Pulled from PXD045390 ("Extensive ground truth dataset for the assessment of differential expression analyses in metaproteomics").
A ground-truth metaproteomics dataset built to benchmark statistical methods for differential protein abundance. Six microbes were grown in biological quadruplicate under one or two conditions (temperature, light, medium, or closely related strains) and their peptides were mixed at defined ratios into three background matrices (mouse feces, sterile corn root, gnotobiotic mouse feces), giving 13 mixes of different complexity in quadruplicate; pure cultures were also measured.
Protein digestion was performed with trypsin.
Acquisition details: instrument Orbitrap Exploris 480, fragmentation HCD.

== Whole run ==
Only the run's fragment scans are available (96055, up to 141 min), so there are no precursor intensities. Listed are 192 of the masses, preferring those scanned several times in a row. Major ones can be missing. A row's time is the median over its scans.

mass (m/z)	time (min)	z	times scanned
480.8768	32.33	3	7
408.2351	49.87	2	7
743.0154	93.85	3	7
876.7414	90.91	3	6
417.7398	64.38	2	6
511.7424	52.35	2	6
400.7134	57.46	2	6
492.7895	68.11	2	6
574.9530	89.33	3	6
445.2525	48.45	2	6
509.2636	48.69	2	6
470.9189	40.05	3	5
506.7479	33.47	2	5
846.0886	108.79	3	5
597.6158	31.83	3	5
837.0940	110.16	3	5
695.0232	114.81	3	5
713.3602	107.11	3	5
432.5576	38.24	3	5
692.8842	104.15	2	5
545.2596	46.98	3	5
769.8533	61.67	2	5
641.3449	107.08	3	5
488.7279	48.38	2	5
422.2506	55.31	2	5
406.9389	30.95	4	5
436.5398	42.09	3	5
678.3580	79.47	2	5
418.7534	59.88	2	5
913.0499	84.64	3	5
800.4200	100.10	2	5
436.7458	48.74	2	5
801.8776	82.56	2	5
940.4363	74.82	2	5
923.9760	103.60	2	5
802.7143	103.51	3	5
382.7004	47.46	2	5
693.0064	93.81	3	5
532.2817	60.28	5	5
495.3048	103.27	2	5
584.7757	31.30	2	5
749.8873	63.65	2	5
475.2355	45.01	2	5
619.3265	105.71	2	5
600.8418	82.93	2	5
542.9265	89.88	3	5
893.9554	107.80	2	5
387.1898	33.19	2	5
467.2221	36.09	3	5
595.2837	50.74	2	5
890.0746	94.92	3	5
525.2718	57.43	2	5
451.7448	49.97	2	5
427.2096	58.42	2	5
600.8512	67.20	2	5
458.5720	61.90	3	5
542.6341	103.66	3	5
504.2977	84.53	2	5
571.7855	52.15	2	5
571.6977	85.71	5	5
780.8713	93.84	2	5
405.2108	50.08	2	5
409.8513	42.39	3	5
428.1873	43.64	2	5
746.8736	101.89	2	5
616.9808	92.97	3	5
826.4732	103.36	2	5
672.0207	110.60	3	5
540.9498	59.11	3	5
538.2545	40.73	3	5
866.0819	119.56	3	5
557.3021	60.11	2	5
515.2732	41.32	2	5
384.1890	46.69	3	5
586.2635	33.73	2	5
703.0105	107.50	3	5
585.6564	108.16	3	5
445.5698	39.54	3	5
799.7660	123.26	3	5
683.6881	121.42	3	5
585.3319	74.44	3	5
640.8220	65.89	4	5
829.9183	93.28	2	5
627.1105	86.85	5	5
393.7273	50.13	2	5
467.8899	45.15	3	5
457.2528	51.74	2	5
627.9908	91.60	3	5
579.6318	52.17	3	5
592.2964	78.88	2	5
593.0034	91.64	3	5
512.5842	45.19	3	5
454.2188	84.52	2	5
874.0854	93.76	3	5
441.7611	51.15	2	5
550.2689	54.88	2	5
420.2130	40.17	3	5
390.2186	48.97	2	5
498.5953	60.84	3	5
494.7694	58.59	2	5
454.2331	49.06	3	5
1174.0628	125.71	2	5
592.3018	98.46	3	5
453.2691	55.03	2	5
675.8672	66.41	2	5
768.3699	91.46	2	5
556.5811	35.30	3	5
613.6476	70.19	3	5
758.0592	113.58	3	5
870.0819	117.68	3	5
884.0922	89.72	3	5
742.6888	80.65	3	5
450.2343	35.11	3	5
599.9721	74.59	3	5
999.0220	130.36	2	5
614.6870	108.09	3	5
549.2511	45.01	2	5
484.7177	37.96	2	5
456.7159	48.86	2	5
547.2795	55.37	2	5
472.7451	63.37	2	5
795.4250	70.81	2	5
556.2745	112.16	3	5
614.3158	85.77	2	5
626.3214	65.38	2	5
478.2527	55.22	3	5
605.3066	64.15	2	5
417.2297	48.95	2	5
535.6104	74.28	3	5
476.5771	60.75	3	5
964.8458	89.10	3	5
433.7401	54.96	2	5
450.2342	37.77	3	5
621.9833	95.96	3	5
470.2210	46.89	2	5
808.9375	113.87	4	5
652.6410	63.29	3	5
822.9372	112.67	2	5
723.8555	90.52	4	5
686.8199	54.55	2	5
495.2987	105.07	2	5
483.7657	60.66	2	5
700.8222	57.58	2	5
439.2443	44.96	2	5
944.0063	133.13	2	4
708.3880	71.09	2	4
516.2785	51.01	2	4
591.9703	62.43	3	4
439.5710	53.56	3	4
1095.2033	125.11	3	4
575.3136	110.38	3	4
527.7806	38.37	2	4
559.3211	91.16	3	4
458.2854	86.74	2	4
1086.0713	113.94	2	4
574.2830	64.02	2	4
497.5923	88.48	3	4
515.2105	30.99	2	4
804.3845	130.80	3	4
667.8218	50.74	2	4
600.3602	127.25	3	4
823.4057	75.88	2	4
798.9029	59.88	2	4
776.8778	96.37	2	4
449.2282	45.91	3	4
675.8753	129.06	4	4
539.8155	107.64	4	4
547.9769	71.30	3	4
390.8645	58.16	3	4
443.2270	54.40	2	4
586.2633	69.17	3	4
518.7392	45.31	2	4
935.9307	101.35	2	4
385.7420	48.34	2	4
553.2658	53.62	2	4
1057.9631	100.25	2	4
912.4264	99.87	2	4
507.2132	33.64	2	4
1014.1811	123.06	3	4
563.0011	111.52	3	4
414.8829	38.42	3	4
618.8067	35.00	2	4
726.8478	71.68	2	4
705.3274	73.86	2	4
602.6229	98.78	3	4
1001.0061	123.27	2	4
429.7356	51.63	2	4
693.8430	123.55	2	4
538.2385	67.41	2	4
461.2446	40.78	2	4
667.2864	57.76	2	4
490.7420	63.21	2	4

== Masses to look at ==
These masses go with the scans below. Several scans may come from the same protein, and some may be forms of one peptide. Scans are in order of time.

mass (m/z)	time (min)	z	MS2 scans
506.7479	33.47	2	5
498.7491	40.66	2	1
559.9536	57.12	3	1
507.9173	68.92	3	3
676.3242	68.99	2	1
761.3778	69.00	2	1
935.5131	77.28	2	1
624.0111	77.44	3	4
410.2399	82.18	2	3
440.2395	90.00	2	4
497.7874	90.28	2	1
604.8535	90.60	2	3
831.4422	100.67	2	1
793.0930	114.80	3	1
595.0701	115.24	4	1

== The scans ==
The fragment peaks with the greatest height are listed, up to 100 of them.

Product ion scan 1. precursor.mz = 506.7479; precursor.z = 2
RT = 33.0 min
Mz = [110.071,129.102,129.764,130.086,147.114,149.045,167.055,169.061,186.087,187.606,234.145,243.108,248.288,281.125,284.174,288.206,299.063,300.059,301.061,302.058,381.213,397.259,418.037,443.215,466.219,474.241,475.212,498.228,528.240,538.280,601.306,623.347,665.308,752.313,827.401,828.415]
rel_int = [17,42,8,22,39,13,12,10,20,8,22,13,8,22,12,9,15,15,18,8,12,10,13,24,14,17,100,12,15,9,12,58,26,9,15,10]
Putative IDs:
* ANGM[Oxidation]PELHK, probability 99%
Source protein: Phosphogluconate dehydratase (edd, Q1MLA8, Rhizobium johnstonii)
Marked peaks: 110.071 imm(H); 129.102 y1-18; 130.086 y1-17; 147.114 y1; 169.061 b2-17; 186.087 b2; 243.108 b3; 284.174 y2; 397.259 y3; 498.228 precursor-17^2+; 623.347 y5; 827.401 y7

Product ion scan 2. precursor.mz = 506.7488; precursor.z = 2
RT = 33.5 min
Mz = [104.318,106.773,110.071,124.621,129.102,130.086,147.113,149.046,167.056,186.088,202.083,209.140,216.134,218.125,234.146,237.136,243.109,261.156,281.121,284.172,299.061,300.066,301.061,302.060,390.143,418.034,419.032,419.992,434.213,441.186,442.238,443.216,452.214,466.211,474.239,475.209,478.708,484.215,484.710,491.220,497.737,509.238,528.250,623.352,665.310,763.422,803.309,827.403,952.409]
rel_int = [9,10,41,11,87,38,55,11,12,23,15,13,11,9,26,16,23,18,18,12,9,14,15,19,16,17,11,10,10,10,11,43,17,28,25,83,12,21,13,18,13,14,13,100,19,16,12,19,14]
Same precursor as scan 1 and at about the same time. Recurring here: scan 1's b2, b3, y1, y2, y5 and y7.
Putative IDs:
* ANGM[Oxidation]PELHK, probability 99%
Source protein: Phosphogluconate dehydratase (edd, Q1MLA8, Rhizobium johnstonii)
Marked peaks: 110.071 imm(H); 129.102 y1-18; 130.086 y1-17; 147.113 y1; 186.088 b2; 243.109 b3; 284.172 y2; 390.143 b4; 623.352 y5; 827.403 y7

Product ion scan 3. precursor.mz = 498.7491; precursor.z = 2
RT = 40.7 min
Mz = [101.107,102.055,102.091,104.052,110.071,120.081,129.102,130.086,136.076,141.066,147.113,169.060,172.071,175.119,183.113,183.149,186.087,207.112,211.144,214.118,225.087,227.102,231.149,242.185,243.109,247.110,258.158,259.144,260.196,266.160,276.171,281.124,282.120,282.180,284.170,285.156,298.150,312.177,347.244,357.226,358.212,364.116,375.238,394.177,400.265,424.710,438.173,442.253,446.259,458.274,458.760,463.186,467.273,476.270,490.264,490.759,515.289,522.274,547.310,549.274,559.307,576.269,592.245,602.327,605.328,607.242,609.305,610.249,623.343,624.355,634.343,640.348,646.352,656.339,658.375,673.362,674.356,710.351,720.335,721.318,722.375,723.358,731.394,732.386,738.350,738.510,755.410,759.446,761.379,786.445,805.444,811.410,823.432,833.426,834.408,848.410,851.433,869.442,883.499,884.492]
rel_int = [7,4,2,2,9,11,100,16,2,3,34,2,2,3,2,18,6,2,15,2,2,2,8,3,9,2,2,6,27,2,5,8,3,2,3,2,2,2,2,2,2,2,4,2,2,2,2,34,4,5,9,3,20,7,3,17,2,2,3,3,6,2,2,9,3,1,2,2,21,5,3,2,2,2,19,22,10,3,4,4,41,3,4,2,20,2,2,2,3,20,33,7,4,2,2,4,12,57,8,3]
Against scan 1, this peptide measures about 16.00 Da lighter. Shared peaks include that scan's b2, b3, y1, y2 and y5. Shifted by that mass: that scan's y7 to 811.410.
Putative IDs:
* ANGMPELHK, probability 90%
Source protein: Phosphogluconate dehydratase (edd, Q1MLA8, Rhizobium johnstonii)
Marked peaks: 101.107 imm(K); 102.055 imm(E); 104.052 imm(M); 110.071 imm(H); 129.102 y1-18; 130.086 y1-17; 147.113 y1; 169.060 b2-17; 186.087 b2; 243.109 b3; 266.160 y2-18; 284.170 y2; 312.177 y5^2+; 623.343 y5; 811.410 y7
Looks chimeric with: KFVM[Oxidation]SELK, charge 2, m/z 499.27; its peaks: 260.196 y2; 276.171 b2; 375.238 b3; 476.270 y4; 522.274 b4; 609.305 b5; 722.375 y6; 738.350 b6; 851.433 b7; 869.442 y7

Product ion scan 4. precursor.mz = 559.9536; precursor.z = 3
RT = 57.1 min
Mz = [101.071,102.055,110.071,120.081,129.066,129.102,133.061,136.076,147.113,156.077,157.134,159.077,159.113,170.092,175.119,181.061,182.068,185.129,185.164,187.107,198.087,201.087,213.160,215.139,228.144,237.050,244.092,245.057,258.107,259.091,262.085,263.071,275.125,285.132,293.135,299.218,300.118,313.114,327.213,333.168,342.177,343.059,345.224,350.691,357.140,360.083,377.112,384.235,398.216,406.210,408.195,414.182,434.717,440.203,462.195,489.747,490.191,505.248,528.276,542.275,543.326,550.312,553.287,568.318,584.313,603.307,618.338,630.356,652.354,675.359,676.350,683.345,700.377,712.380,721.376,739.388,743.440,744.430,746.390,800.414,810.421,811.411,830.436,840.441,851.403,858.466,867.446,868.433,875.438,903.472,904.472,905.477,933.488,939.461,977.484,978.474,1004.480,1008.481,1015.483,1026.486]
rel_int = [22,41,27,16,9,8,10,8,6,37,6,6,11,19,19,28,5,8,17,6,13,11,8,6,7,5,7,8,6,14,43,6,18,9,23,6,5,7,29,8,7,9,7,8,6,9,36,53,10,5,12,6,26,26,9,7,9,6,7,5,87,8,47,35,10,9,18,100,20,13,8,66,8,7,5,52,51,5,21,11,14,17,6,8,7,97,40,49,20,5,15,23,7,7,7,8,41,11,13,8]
Putative IDs:
* RAVGPSDQGASVLFHH, probability 99%
Source protein: Phosphogluconate dehydratase (edd, Q1MLA8, Rhizobium johnstonii)
Marked peaks: 101.071 imm(Q); 110.071 imm(H); 120.081 imm(F); 156.077 y1; 228.144 b2; 275.125 y2-18; 293.135 y2; 299.218 a3; 300.118 PSD internal; 327.213 b3; 333.168 b7-18^2+; 342.177 b7^2+; 357.140 GPSD internal; 384.235 b4; 398.216 LFH internal; 406.210 b8^2+; 434.717 b9^2+; 440.203 y3; 489.747 y9-17^2+; 550.312 b6-18; 553.287 y4; 568.318 b6; 652.354 y5; 683.345 b7; 721.376 y6-18; 739.388 y6; 810.421 y7; 811.411 b8; 851.403 b9-17; 867.446 y8; 868.433 b9; 939.461 b10; 977.484 y9-18; 978.474 y9-17; 1008.481 b11-18; 1026.486 b11
Looks chimeric with: NM[Oxidation]DLSPTGIR, charge 2, m/z 560.28; its peaks: 175.119 y1; 262.085 b2; 345.224 y3; 377.112 b3; 543.326 y5; 630.356 y6; 743.440 y7; 858.466 y8

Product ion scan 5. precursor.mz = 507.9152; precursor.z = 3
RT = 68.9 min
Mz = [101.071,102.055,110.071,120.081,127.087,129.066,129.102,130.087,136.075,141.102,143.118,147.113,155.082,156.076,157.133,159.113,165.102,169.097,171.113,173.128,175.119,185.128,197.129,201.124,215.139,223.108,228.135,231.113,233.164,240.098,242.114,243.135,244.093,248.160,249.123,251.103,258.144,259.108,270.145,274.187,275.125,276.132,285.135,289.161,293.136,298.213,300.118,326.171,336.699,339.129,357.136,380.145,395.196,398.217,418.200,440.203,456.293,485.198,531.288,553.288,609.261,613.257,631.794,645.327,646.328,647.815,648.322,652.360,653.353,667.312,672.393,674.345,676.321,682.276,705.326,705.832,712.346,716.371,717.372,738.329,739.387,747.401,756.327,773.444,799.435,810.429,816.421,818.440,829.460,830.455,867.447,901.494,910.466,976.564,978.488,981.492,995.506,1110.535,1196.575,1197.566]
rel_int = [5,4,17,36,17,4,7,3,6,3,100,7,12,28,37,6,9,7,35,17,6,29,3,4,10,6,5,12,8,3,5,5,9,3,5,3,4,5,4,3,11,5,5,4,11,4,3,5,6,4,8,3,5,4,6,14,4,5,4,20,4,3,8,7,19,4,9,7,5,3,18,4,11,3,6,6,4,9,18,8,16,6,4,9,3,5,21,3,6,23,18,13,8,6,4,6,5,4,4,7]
Relative to scan 4, this peptide measures about 156.12 Da lighter. The peaks in common include that scan's y1, y2, y3, y4, y5, y6, y7 and y8.
Putative IDs:
* AVGPSDQGASVLFHH, probability 90%
Source protein: Phosphogluconate dehydratase (edd, Q1MLA8, Rhizobium johnstonii)
Marked peaks: 101.071 imm(Q); 110.071 imm(H); 120.081 imm(F); 143.118 a2; 156.076 y1; 171.113 b2; 228.135 b3; 242.114 GPS internal; 258.144 ASV internal; 275.125 y2-18; 293.136 y2; 300.118 PSD internal; 398.217 LFH internal; 440.203 y3; 485.198 PSDQG internal; 553.288 y4; 647.815 y12^2+; 652.360 y5; 667.312 y13-18^2+; 676.321 y13^2+; 739.387 y6; 810.429 y7; 867.447 y8; 978.488 y9-17; 995.506 y9; 1110.535 y10; 1197.566 y11
Looks chimeric with: IALANLEGGR, charge 2, m/z 507.29; its peaks: 175.119 y1; 185.128 b2; 289.161 y3; 298.213 b3; 531.288 y5; 716.371 y7

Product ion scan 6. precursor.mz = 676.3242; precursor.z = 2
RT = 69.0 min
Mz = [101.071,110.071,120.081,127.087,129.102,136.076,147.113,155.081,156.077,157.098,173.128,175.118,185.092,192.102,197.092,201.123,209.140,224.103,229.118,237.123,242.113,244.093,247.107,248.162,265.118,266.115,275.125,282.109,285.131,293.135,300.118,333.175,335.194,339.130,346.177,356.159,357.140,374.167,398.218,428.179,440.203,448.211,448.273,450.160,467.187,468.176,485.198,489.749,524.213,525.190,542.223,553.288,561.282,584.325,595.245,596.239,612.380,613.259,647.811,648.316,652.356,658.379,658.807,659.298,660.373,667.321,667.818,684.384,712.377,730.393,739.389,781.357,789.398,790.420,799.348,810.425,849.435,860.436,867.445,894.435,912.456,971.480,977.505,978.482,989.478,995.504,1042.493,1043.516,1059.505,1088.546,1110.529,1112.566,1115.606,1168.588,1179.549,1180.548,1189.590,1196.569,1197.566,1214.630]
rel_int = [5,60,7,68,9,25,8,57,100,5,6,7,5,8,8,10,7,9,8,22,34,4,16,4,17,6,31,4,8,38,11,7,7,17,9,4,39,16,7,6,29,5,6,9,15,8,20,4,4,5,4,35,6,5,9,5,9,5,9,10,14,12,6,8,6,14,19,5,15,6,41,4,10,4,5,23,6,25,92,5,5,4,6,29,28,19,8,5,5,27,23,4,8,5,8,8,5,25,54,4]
Relative to scan 5, this peptide measures about 170.09 Da lighter. Recurring here: that scan's y5, y6, y7, y8, y9, y10, y11 and y12^2+.
Putative IDs:
* GPSDQGASVLFHH, probability 99%
Source protein: Phosphogluconate dehydratase (edd, Q1MLA8, Rhizobium johnstonii)
Marked peaks: 101.071 imm(Q); 110.071 imm(H); 120.081 imm(F); 127.087 a2; 155.081 b2; 156.077 y1; 157.098 PS-28 internal; 185.092 PS internal; 224.103 b3-18; 242.113 b3; 244.093 DQ internal; 275.125 y2-18; 282.109 PSD-18 internal; 293.135 y2; 300.118 PSD internal; 339.130 b4-18; 357.140 b4; 398.218 LFH internal; 428.179 PSDQ internal; 440.203 y3; 467.187 b5-18; 468.176 b5-17; 485.198 b5; 524.213 b6-18; 525.190 b6-17; 542.223 b6; 553.288 y4; 595.245 b7-18; 613.259 b7; 647.811 y12^2+; 648.316 y12^2+ iso1; 652.356 y5; 667.321 precursor-18^2+; 667.818 precursor-18^2+ iso1; 739.389 y6; 810.425 y7; 849.435 y8-18; 867.445 y8; 894.435 b10-18; 978.482 y9-17; 995.504 y9; 1059.505 b11; 1110.529 y10; 1179.549 b12-17; 1180.548 b12-17 iso1; 1196.569 b12; 1197.566 y11

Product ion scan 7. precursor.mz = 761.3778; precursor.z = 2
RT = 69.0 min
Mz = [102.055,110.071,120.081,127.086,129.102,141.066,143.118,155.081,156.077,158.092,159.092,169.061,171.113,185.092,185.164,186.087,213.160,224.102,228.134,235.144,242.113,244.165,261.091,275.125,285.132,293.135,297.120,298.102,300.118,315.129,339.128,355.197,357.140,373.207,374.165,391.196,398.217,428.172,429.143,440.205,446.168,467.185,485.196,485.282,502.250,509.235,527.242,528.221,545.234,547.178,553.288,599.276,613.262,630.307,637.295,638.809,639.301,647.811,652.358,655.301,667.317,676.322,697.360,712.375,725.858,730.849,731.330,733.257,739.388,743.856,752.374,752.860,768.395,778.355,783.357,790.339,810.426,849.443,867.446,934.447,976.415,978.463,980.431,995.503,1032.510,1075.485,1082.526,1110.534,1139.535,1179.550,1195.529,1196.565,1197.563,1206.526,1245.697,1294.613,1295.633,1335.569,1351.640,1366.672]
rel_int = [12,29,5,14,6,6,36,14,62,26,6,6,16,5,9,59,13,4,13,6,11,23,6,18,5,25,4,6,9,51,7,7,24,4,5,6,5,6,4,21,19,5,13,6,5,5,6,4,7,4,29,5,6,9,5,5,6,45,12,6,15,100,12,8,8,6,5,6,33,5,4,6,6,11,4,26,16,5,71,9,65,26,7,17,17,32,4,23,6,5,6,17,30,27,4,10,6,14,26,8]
The same neutral mass as scan 5, in a different charge state and at about the same time. Shared peaks include that scan's y6, y7, y8, y9, y10, y11, y12^2+ and y13^2+.
Putative IDs:
* AVGPSDQGASVLFHH, probability 99%
Source protein: Phosphogluconate dehydratase (edd, Q1MLA8, Rhizobium johnstonii)
Marked peaks: 110.071 imm(H); 120.081 imm(F); 127.086 GP-28 internal; 143.118 a2; 155.081 GP internal; 156.077 y1; 171.113 b2; 185.092 PS internal; 185.164 VL-28 internal; 213.160 VL internal; 224.102 GPS-18 internal; 228.134 b3; 242.113 GPS internal; 275.125 y2-18; 285.132 FH internal; 293.135 y2; 300.118 PSD internal; 357.140 GPSD internal; 398.217 LFH internal; 440.205 y3; 485.196 PSDQG internal; 509.235 b6-18; 527.242 b6; 553.288 y4; 637.295 b7-18; 638.809 y12-18^2+; 639.301 y12-17^2+; 647.811 y12^2+; 652.358 y5; 655.301 b7; 667.317 y13-18^2+; 676.322 y13^2+; 725.858 y14^2+; 739.388 y6; 752.374 precursor-18^2+; 752.860 precursor-17^2+; 783.357 b9; 810.426 y7; 849.443 y8-18; 867.446 y8; 995.503 y9; 1110.534 y10; 1179.550 y11-18; 1197.563 y11; 1294.613 y12; 1351.640 y13; 1366.672 b14
Looks chimeric with: NAEMVWC[Carbamidomethyl]QEEPK, charge 2, m/z 760.83; its peaks: 186.087 b2; 244.165 y2; 315.129 b3; 373.207 y3; 446.168 b4; 502.250 y4; 545.234 b5; 630.307 y5; 790.339 y6; 976.415 y7; 1075.485 y8; 1206.526 y9; 1335.569 y10

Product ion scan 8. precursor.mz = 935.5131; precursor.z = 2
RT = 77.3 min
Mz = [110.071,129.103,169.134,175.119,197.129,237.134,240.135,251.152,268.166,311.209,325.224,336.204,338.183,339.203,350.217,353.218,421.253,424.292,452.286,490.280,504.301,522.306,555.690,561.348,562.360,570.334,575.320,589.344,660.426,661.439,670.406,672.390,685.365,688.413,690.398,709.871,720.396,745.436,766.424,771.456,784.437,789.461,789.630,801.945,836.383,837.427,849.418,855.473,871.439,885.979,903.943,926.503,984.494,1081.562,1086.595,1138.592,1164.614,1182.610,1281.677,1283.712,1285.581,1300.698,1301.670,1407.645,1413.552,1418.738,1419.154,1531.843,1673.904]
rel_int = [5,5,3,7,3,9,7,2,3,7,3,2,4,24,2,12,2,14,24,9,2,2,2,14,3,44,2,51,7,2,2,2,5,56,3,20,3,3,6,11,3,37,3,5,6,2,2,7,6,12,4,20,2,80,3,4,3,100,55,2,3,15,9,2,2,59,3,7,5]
Putative IDs:
* VPAAIHVTPEAVDGGPIAR, probability 99%
Source protein: Phosphogluconate dehydratase (edd, Q1MLA8, Rhizobium johnstonii)
Marked peaks: 110.071 imm(H); 169.134 a2; 175.119 y1; 197.129 b2; 237.134 HV internal; 240.135 PAA internal; 251.152 IH internal; 268.166 b3; 311.209 a4; 338.183 HVT internal; 339.203 b4; 350.217 IHV internal; 353.218 PAAI internal; 421.253 AIHV internal; 424.292 a5; 452.286 b5; 490.280 PAAIH internal; 561.348 a6; 570.334 y6; 589.344 b6; 670.406 b7-18; 685.365 y7; 688.413 b7; 709.871 y14^2+; 766.424 y15^2+; 771.456 b8-18; 784.437 y8; 789.461 b8; 801.945 y16^2+; 855.473 y9; 885.979 y18^2+; 926.503 precursor-18^2+; 1081.562 y11; 1086.595 b11; 1164.614 y12-18; 1182.610 y12; 1281.677 y13; 1300.698 b13; 1418.738 y14; 1531.843 y15; 1673.904 y17

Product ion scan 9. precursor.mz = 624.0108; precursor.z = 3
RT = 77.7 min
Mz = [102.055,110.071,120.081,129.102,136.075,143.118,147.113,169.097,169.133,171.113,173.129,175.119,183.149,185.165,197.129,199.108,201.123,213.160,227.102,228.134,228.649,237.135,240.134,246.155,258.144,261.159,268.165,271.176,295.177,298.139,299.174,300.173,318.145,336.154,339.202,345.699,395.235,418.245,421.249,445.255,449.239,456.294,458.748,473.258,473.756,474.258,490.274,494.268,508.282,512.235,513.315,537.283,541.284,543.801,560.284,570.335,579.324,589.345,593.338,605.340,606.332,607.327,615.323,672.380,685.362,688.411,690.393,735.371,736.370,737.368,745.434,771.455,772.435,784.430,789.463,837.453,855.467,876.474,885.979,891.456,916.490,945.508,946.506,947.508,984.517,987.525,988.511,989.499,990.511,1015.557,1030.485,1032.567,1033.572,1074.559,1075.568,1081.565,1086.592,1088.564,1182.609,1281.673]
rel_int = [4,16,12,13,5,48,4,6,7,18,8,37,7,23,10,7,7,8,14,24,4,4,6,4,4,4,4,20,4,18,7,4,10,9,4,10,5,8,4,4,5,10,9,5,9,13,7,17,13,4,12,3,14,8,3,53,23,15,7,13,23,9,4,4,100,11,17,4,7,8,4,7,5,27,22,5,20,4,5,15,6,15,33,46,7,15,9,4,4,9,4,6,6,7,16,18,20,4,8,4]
The same neutral mass as scan 8, at another charge and at about the same time. Shared peaks include that scan's y6, y7, y8, y9, y11, y12, y13 and y18^2+.
Putative IDs:
* VPAAIHVTPEAVDGGPIAR, probability 99%
Source protein: Phosphogluconate dehydratase (edd, Q1MLA8, Rhizobium johnstonii)
Marked peaks: 102.055 imm(E); 110.071 imm(H); 143.118 AV-28 internal; 169.097 PA internal; 169.133 a2; 171.113 AV internal; 173.129 VT-28 internal; 175.119 y1; 197.129 b2; 199.108 TP internal; 201.123 VT internal; 227.102 PE internal; 228.649 y4^2+; 237.135 HV internal; 240.134 PAA internal; 246.155 y2; 268.165 b3; 295.177 b6^2+; 298.139 PEA internal; 339.202 b4; 395.235 b8^2+; 456.294 y4; 490.274 PAAIH internal; 508.282 b10^2+; 512.235 PEAVD internal; 513.315 y5; 541.284 y11^2+; 543.801 b11^2+; 570.335 y6; 589.345 b6; 593.338 b12^2+; 685.362 y7; 688.411 b7; 771.455 b8-18; 784.430 y8; 789.463 b8; 837.453 y17^2+; 855.467 y9; 885.979 y18^2+; 984.517 y10; 1015.557 b10; 1081.565 y11; 1086.592 b11; 1182.609 y12; 1281.673 y13

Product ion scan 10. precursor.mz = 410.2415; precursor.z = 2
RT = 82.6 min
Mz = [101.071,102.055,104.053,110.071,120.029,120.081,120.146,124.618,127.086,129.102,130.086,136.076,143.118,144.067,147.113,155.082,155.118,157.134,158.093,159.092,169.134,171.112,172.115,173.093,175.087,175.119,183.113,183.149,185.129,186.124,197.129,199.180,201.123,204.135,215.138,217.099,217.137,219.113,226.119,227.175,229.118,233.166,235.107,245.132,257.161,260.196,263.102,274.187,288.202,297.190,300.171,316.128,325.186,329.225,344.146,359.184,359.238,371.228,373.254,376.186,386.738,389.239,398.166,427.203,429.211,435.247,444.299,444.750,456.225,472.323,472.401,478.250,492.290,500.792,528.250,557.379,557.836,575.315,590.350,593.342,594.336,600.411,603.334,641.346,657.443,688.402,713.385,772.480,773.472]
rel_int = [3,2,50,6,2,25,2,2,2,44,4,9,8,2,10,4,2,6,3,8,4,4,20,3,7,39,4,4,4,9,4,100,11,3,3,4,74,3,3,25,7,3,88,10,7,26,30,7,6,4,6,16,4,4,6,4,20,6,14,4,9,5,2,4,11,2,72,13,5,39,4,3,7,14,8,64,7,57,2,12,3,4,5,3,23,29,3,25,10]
Putative IDs:
* DFIAVVR, probability 95%
Source protein: Phosphogluconate dehydratase (edd, Q1MLA8, Rhizobium johnstonii)
Marked peaks: 120.081 imm(F); 158.093 y1-17; 175.119 y1; 235.107 a2; 257.161 y2-17; 263.102 b2; 274.187 y2; 373.254 y3; 376.186 b3; 429.211 b4-18; 557.379 y5

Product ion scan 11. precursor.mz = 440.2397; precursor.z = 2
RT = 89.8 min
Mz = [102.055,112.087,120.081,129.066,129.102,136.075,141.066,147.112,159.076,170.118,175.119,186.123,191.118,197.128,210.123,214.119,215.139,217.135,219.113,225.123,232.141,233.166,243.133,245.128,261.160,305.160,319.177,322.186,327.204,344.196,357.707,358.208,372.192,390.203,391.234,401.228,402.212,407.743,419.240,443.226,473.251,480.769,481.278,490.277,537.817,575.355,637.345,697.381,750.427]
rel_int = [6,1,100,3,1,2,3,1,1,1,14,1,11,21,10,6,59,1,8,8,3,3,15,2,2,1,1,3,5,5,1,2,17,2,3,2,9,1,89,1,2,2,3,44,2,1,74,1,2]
Putative IDs:
* ELFAPFR, probability 99%
Source protein: Phosphogluconate dehydratase (edd, Q1MLA8, Rhizobium johnstonii)
Marked peaks: 102.055 a1; 112.087 imm(R-17); 120.081 imm(F); 175.119 y1; 191.118 FA-28 internal; 215.139 a2; 217.135 PF-28 internal; 219.113 FA internal; 225.123 b2-18; 233.166 LF-28 internal; 243.133 b2; 245.128 PF internal; 261.160 LF internal; 305.160 y2-17; 319.177 y5^2+; 322.186 y2; 372.192 b3-18; 390.203 b3; 401.228 y3-18; 402.212 y3-17; 419.240 y3; 443.226 b4-18; 473.251 y4-17; 490.277 y4; 637.345 y5; 750.427 y6

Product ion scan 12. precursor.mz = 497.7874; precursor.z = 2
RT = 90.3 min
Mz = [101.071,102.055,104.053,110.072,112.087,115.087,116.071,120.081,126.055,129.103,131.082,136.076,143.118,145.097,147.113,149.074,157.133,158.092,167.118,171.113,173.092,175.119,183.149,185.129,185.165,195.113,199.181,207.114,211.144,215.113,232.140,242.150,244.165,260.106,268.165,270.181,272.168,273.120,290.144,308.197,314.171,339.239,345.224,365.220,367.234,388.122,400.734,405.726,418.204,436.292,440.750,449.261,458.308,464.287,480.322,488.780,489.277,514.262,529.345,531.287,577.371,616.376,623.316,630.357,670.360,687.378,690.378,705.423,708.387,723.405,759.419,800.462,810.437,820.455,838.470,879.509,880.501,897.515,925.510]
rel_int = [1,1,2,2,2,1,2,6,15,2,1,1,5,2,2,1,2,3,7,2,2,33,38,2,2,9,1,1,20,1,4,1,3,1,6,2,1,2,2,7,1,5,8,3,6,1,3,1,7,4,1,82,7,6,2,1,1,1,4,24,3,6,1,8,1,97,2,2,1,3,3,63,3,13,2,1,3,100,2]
Putative IDs:
* PPLGVLQDR, probability 99%
Source protein: Phosphogluconate dehydratase (edd, Q1MLA8, Rhizobium johnstonii)
Marked peaks: 101.071 imm(Q); 112.087 imm(R-17); 143.118 LG-28 internal; 158.092 y1-17; 167.118 a2; 171.113 LG internal; 175.119 y1; 183.149 PL-28 internal; 195.113 b2; 211.144 PL internal; 242.150 LQ internal; 268.165 PLG internal; 270.181 LGV internal; 273.120 y2-17; 290.144 y2; 308.197 b3; 365.220 b4; 367.234 PLGV internal; 400.734 y7^2+; 418.204 y3; 436.292 a5; 440.750 y8-17^2+; 449.261 y8^2+; 464.287 b5; 488.780 precursor-18^2+; 489.277 precursor-17^2+; 514.262 y4-17; 531.287 y4; 577.371 b6; 630.357 y5; 687.378 y6; 705.423 b7; 800.462 y7; 820.455 b8; 879.509 y8-18; 897.515 y8

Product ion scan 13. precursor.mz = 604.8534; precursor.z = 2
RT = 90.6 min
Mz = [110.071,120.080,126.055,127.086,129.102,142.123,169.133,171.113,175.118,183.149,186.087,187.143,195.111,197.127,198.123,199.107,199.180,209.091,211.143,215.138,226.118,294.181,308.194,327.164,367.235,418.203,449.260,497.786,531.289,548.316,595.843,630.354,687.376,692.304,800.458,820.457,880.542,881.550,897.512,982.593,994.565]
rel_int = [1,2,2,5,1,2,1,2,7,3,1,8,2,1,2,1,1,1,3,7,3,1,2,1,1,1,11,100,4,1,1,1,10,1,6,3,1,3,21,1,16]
Relative to scan 12, this peptide measures about 214.13 Da heavier. Shared peaks include scan 12's y1, y3, y4, y5, y6, y7, y8 and y8^2+.
Putative IDs:
* LTPPLGVLQDR, probability 99%
Source protein: Phosphogluconate dehydratase (edd, Q1MLA8, Rhizobium johnstonii)
Marked peaks: 171.113 LG internal; 175.118 y1; 183.149 PL-28 internal; 187.143 a2; 195.111 PP internal; 197.127 b2-18; 199.107 TP internal; 211.143 PL internal; 215.138 b2; 294.181 b3-18; 308.194 PPL internal; 367.235 PLGV internal; 418.203 y3; 449.260 y8^2+; 497.786 y9^2+; 531.289 y4; 595.843 precursor-18^2+; 630.354 y5; 687.376 y6; 800.458 y7; 897.512 y8; 994.565 y9

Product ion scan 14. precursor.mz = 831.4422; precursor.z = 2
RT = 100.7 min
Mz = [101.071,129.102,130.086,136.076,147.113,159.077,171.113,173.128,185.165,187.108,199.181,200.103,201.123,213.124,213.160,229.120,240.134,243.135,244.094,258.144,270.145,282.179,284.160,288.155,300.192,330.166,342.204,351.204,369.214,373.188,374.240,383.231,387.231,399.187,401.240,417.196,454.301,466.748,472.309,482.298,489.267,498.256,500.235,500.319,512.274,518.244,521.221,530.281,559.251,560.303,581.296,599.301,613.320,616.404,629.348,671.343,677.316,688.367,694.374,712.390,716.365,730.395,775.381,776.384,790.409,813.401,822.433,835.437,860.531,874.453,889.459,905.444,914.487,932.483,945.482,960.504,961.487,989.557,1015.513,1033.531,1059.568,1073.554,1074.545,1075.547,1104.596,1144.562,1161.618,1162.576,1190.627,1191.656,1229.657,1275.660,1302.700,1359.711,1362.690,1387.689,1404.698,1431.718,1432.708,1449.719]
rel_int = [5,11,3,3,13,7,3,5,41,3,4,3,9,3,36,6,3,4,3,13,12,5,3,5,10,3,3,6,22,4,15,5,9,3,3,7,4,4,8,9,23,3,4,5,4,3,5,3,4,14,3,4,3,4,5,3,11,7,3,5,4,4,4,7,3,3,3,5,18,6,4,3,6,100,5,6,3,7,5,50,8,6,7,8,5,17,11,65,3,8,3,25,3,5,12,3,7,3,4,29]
Putative IDs:
* VLSSIETPFQAN[Deamidated]GGLK, probability 99%
Source protein: Phosphogluconate dehydratase (edd, Q1MLA8, Rhizobium johnstonii)
Marked peaks: 101.071 imm(Q); 129.102 y1-18; 130.086 y1-17; 147.113 y1; 171.113 GL internal; 173.128 LS-28 internal; 185.165 a2; 200.103 QA internal; 201.123 LS internal; 213.160 b2; 243.135 IE internal; 244.094 AN[Deamidated]G internal; 270.145 LSS-18 internal; 282.179 b3-18; 288.155 LSS internal; 300.192 b3; 330.166 SIE internal; 369.214 b4-18; 373.188 PFQ internal; 374.240 y4; 401.240 LSSI internal; 417.196 SSIE internal; 466.748 y9^2+; 482.298 b5-18; 489.267 y5; 559.251 PFQAN[Deamidated] internal; 560.303 y6; 629.348 b6; 671.343 y7-17; 688.367 y7; 712.390 b7-18; 716.365 y14-18^2+; 730.395 b7; 822.433 precursor-18^2+; 835.437 y8; 932.483 y9; 1015.513 y10-18; 1033.531 y10; 1144.562 y11-18; 1162.576 y11; 1275.660 y12; 1362.690 y13; 1431.718 y14-18; 1432.708 y14-17; 1449.719 y14

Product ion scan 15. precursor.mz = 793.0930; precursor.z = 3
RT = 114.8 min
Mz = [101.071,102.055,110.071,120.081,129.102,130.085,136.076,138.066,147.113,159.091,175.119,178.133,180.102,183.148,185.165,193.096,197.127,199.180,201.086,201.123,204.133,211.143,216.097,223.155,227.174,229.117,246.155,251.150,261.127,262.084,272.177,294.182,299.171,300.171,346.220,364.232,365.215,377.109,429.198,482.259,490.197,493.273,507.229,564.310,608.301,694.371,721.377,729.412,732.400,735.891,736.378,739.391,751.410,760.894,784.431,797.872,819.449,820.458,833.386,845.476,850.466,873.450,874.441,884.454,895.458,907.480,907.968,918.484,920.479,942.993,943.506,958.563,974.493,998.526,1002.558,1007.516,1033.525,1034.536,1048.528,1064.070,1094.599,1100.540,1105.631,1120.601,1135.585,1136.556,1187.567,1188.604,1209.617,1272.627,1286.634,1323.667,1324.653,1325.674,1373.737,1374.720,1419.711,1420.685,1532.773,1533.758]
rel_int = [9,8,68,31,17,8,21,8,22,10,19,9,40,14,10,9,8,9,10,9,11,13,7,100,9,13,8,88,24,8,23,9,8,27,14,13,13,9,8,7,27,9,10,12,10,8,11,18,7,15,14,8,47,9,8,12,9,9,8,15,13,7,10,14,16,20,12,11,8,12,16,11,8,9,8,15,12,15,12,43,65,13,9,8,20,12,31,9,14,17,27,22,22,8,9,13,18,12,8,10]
Putative IDs:
* HIIEAPAIIFHSQQALQDAFK, probability 99%
Source protein: Phosphogluconate dehydratase (edd, Q1MLA8, Rhizobium johnstonii)
Marked peaks: 101.071 imm(Q); 102.055 imm(E); 110.071 imm(H); 120.081 imm(F); 129.102 y1-18; 130.085 y1-17; 147.113 y1; 199.180 II-28 internal; 201.086 EA internal; 216.097 SQ internal; 223.155 a2; 227.174 II internal; 251.150 b2; 294.182 y2; 346.220 b3-18; 364.232 b3; 365.215 y3; 493.273 b4; 564.310 b5; 608.301 y5; 721.377 y6; 732.400 b7; 784.431 b14-18^2+; 845.476 b8; 907.480 y16^2+; 920.479 y8; 942.993 y17^2+; 958.563 b9; 998.526 b18-17^2+; 1007.516 y18^2+; 1033.525 b19-18^2+; 1048.528 y9; 1064.070 y19^2+; 1105.631 b10; 1120.601 y20^2+; 1135.585 y10; 1272.627 y11; 1419.711 y12; 1532.773 y13

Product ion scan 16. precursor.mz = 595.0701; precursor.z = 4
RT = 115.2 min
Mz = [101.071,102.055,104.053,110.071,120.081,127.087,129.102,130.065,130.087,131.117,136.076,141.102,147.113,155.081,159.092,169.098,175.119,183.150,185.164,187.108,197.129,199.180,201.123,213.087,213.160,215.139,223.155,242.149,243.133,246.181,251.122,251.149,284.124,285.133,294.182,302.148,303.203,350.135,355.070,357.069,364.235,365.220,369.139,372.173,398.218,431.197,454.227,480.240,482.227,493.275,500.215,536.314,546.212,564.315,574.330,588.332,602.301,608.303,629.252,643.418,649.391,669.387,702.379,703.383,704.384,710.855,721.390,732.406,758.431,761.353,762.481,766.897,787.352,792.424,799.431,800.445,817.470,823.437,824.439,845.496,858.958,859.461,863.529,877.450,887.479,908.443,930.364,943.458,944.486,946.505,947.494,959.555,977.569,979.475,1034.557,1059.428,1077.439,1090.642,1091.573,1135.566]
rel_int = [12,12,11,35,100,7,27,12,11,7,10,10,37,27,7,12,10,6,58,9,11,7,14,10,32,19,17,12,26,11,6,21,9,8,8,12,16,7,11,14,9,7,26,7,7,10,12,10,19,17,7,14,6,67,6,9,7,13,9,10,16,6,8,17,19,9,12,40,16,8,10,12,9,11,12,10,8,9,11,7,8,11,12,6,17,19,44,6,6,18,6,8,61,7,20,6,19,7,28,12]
Same neutral mass as scan 15, at another charge and at about the same time. The peaks in common include that scan's b5, b7, y1, y2, y3, y5, y6 and y10.
Putative IDs:
* HIIEAPAIIFHSQQALQDAFK, probability 99%
Source protein: Phosphogluconate dehydratase (edd, Q1MLA8, Rhizobium johnstonii)
Marked peaks: 101.071 imm(Q); 102.055 imm(E); 110.071 imm(H); 120.081 imm(F); 129.102 y1-18; 130.087 y1-17; 147.113 y1; 223.155 a2; 251.149 b2; 294.182 y2; 364.235 b3; 365.220 y3; 398.218 IFH internal; 480.240 y4; 493.275 b4; 564.315 b5; 608.303 y5; 703.383 y6-18; 721.390 y6; 732.406 b7; 766.897 y13^2+; 792.424 y7; 823.437 y14^2+; 845.496 b8; 858.958 y15^2+; 859.461 y15^2+ iso1; 1135.566 y10

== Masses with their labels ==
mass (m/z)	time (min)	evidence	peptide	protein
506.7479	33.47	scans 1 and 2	ANGM[Oxidation]PELHK	edd
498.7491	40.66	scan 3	ANGMPELHK	edd
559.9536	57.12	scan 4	RAVGPSDQGASVLFHH	edd
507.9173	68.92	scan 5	AVGPSDQGASVLFHH	edd
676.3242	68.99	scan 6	GPSDQGASVLFHH	edd
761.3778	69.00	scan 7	AVGPSDQGASVLFHH	edd
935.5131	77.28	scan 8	VPAAIHVTPEAVDGGPIAR	edd
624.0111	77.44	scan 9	VPAAIHVTPEAVDGGPIAR	edd
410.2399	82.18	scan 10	DFIAVVR	edd
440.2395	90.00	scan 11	ELFAPFR	edd
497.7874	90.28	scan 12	PPLGVLQDR	edd
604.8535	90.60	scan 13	LTPPLGVLQDR	edd
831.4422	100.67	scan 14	VLSSIETPFQAN[Deamidated]GGLK	edd
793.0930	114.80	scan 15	HIIEAPAIIFHSQQALQDAFK	edd
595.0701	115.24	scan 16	HIIEAPAIIFHSQQALQDAFK	edd

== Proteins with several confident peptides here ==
- Scans 1, 2, 3, 4, 5, 6, 7, 8, 9, 10, 11, 12, 13, 14, 15 and 16: 11 peptides of Phosphogluconate dehydratase (edd, Q1MLA8, Rhizobium johnstonii). These scans cover residues 409-424, 445-465, 472-478, 484-503, 522-540 and 585-607 of its 607 residues.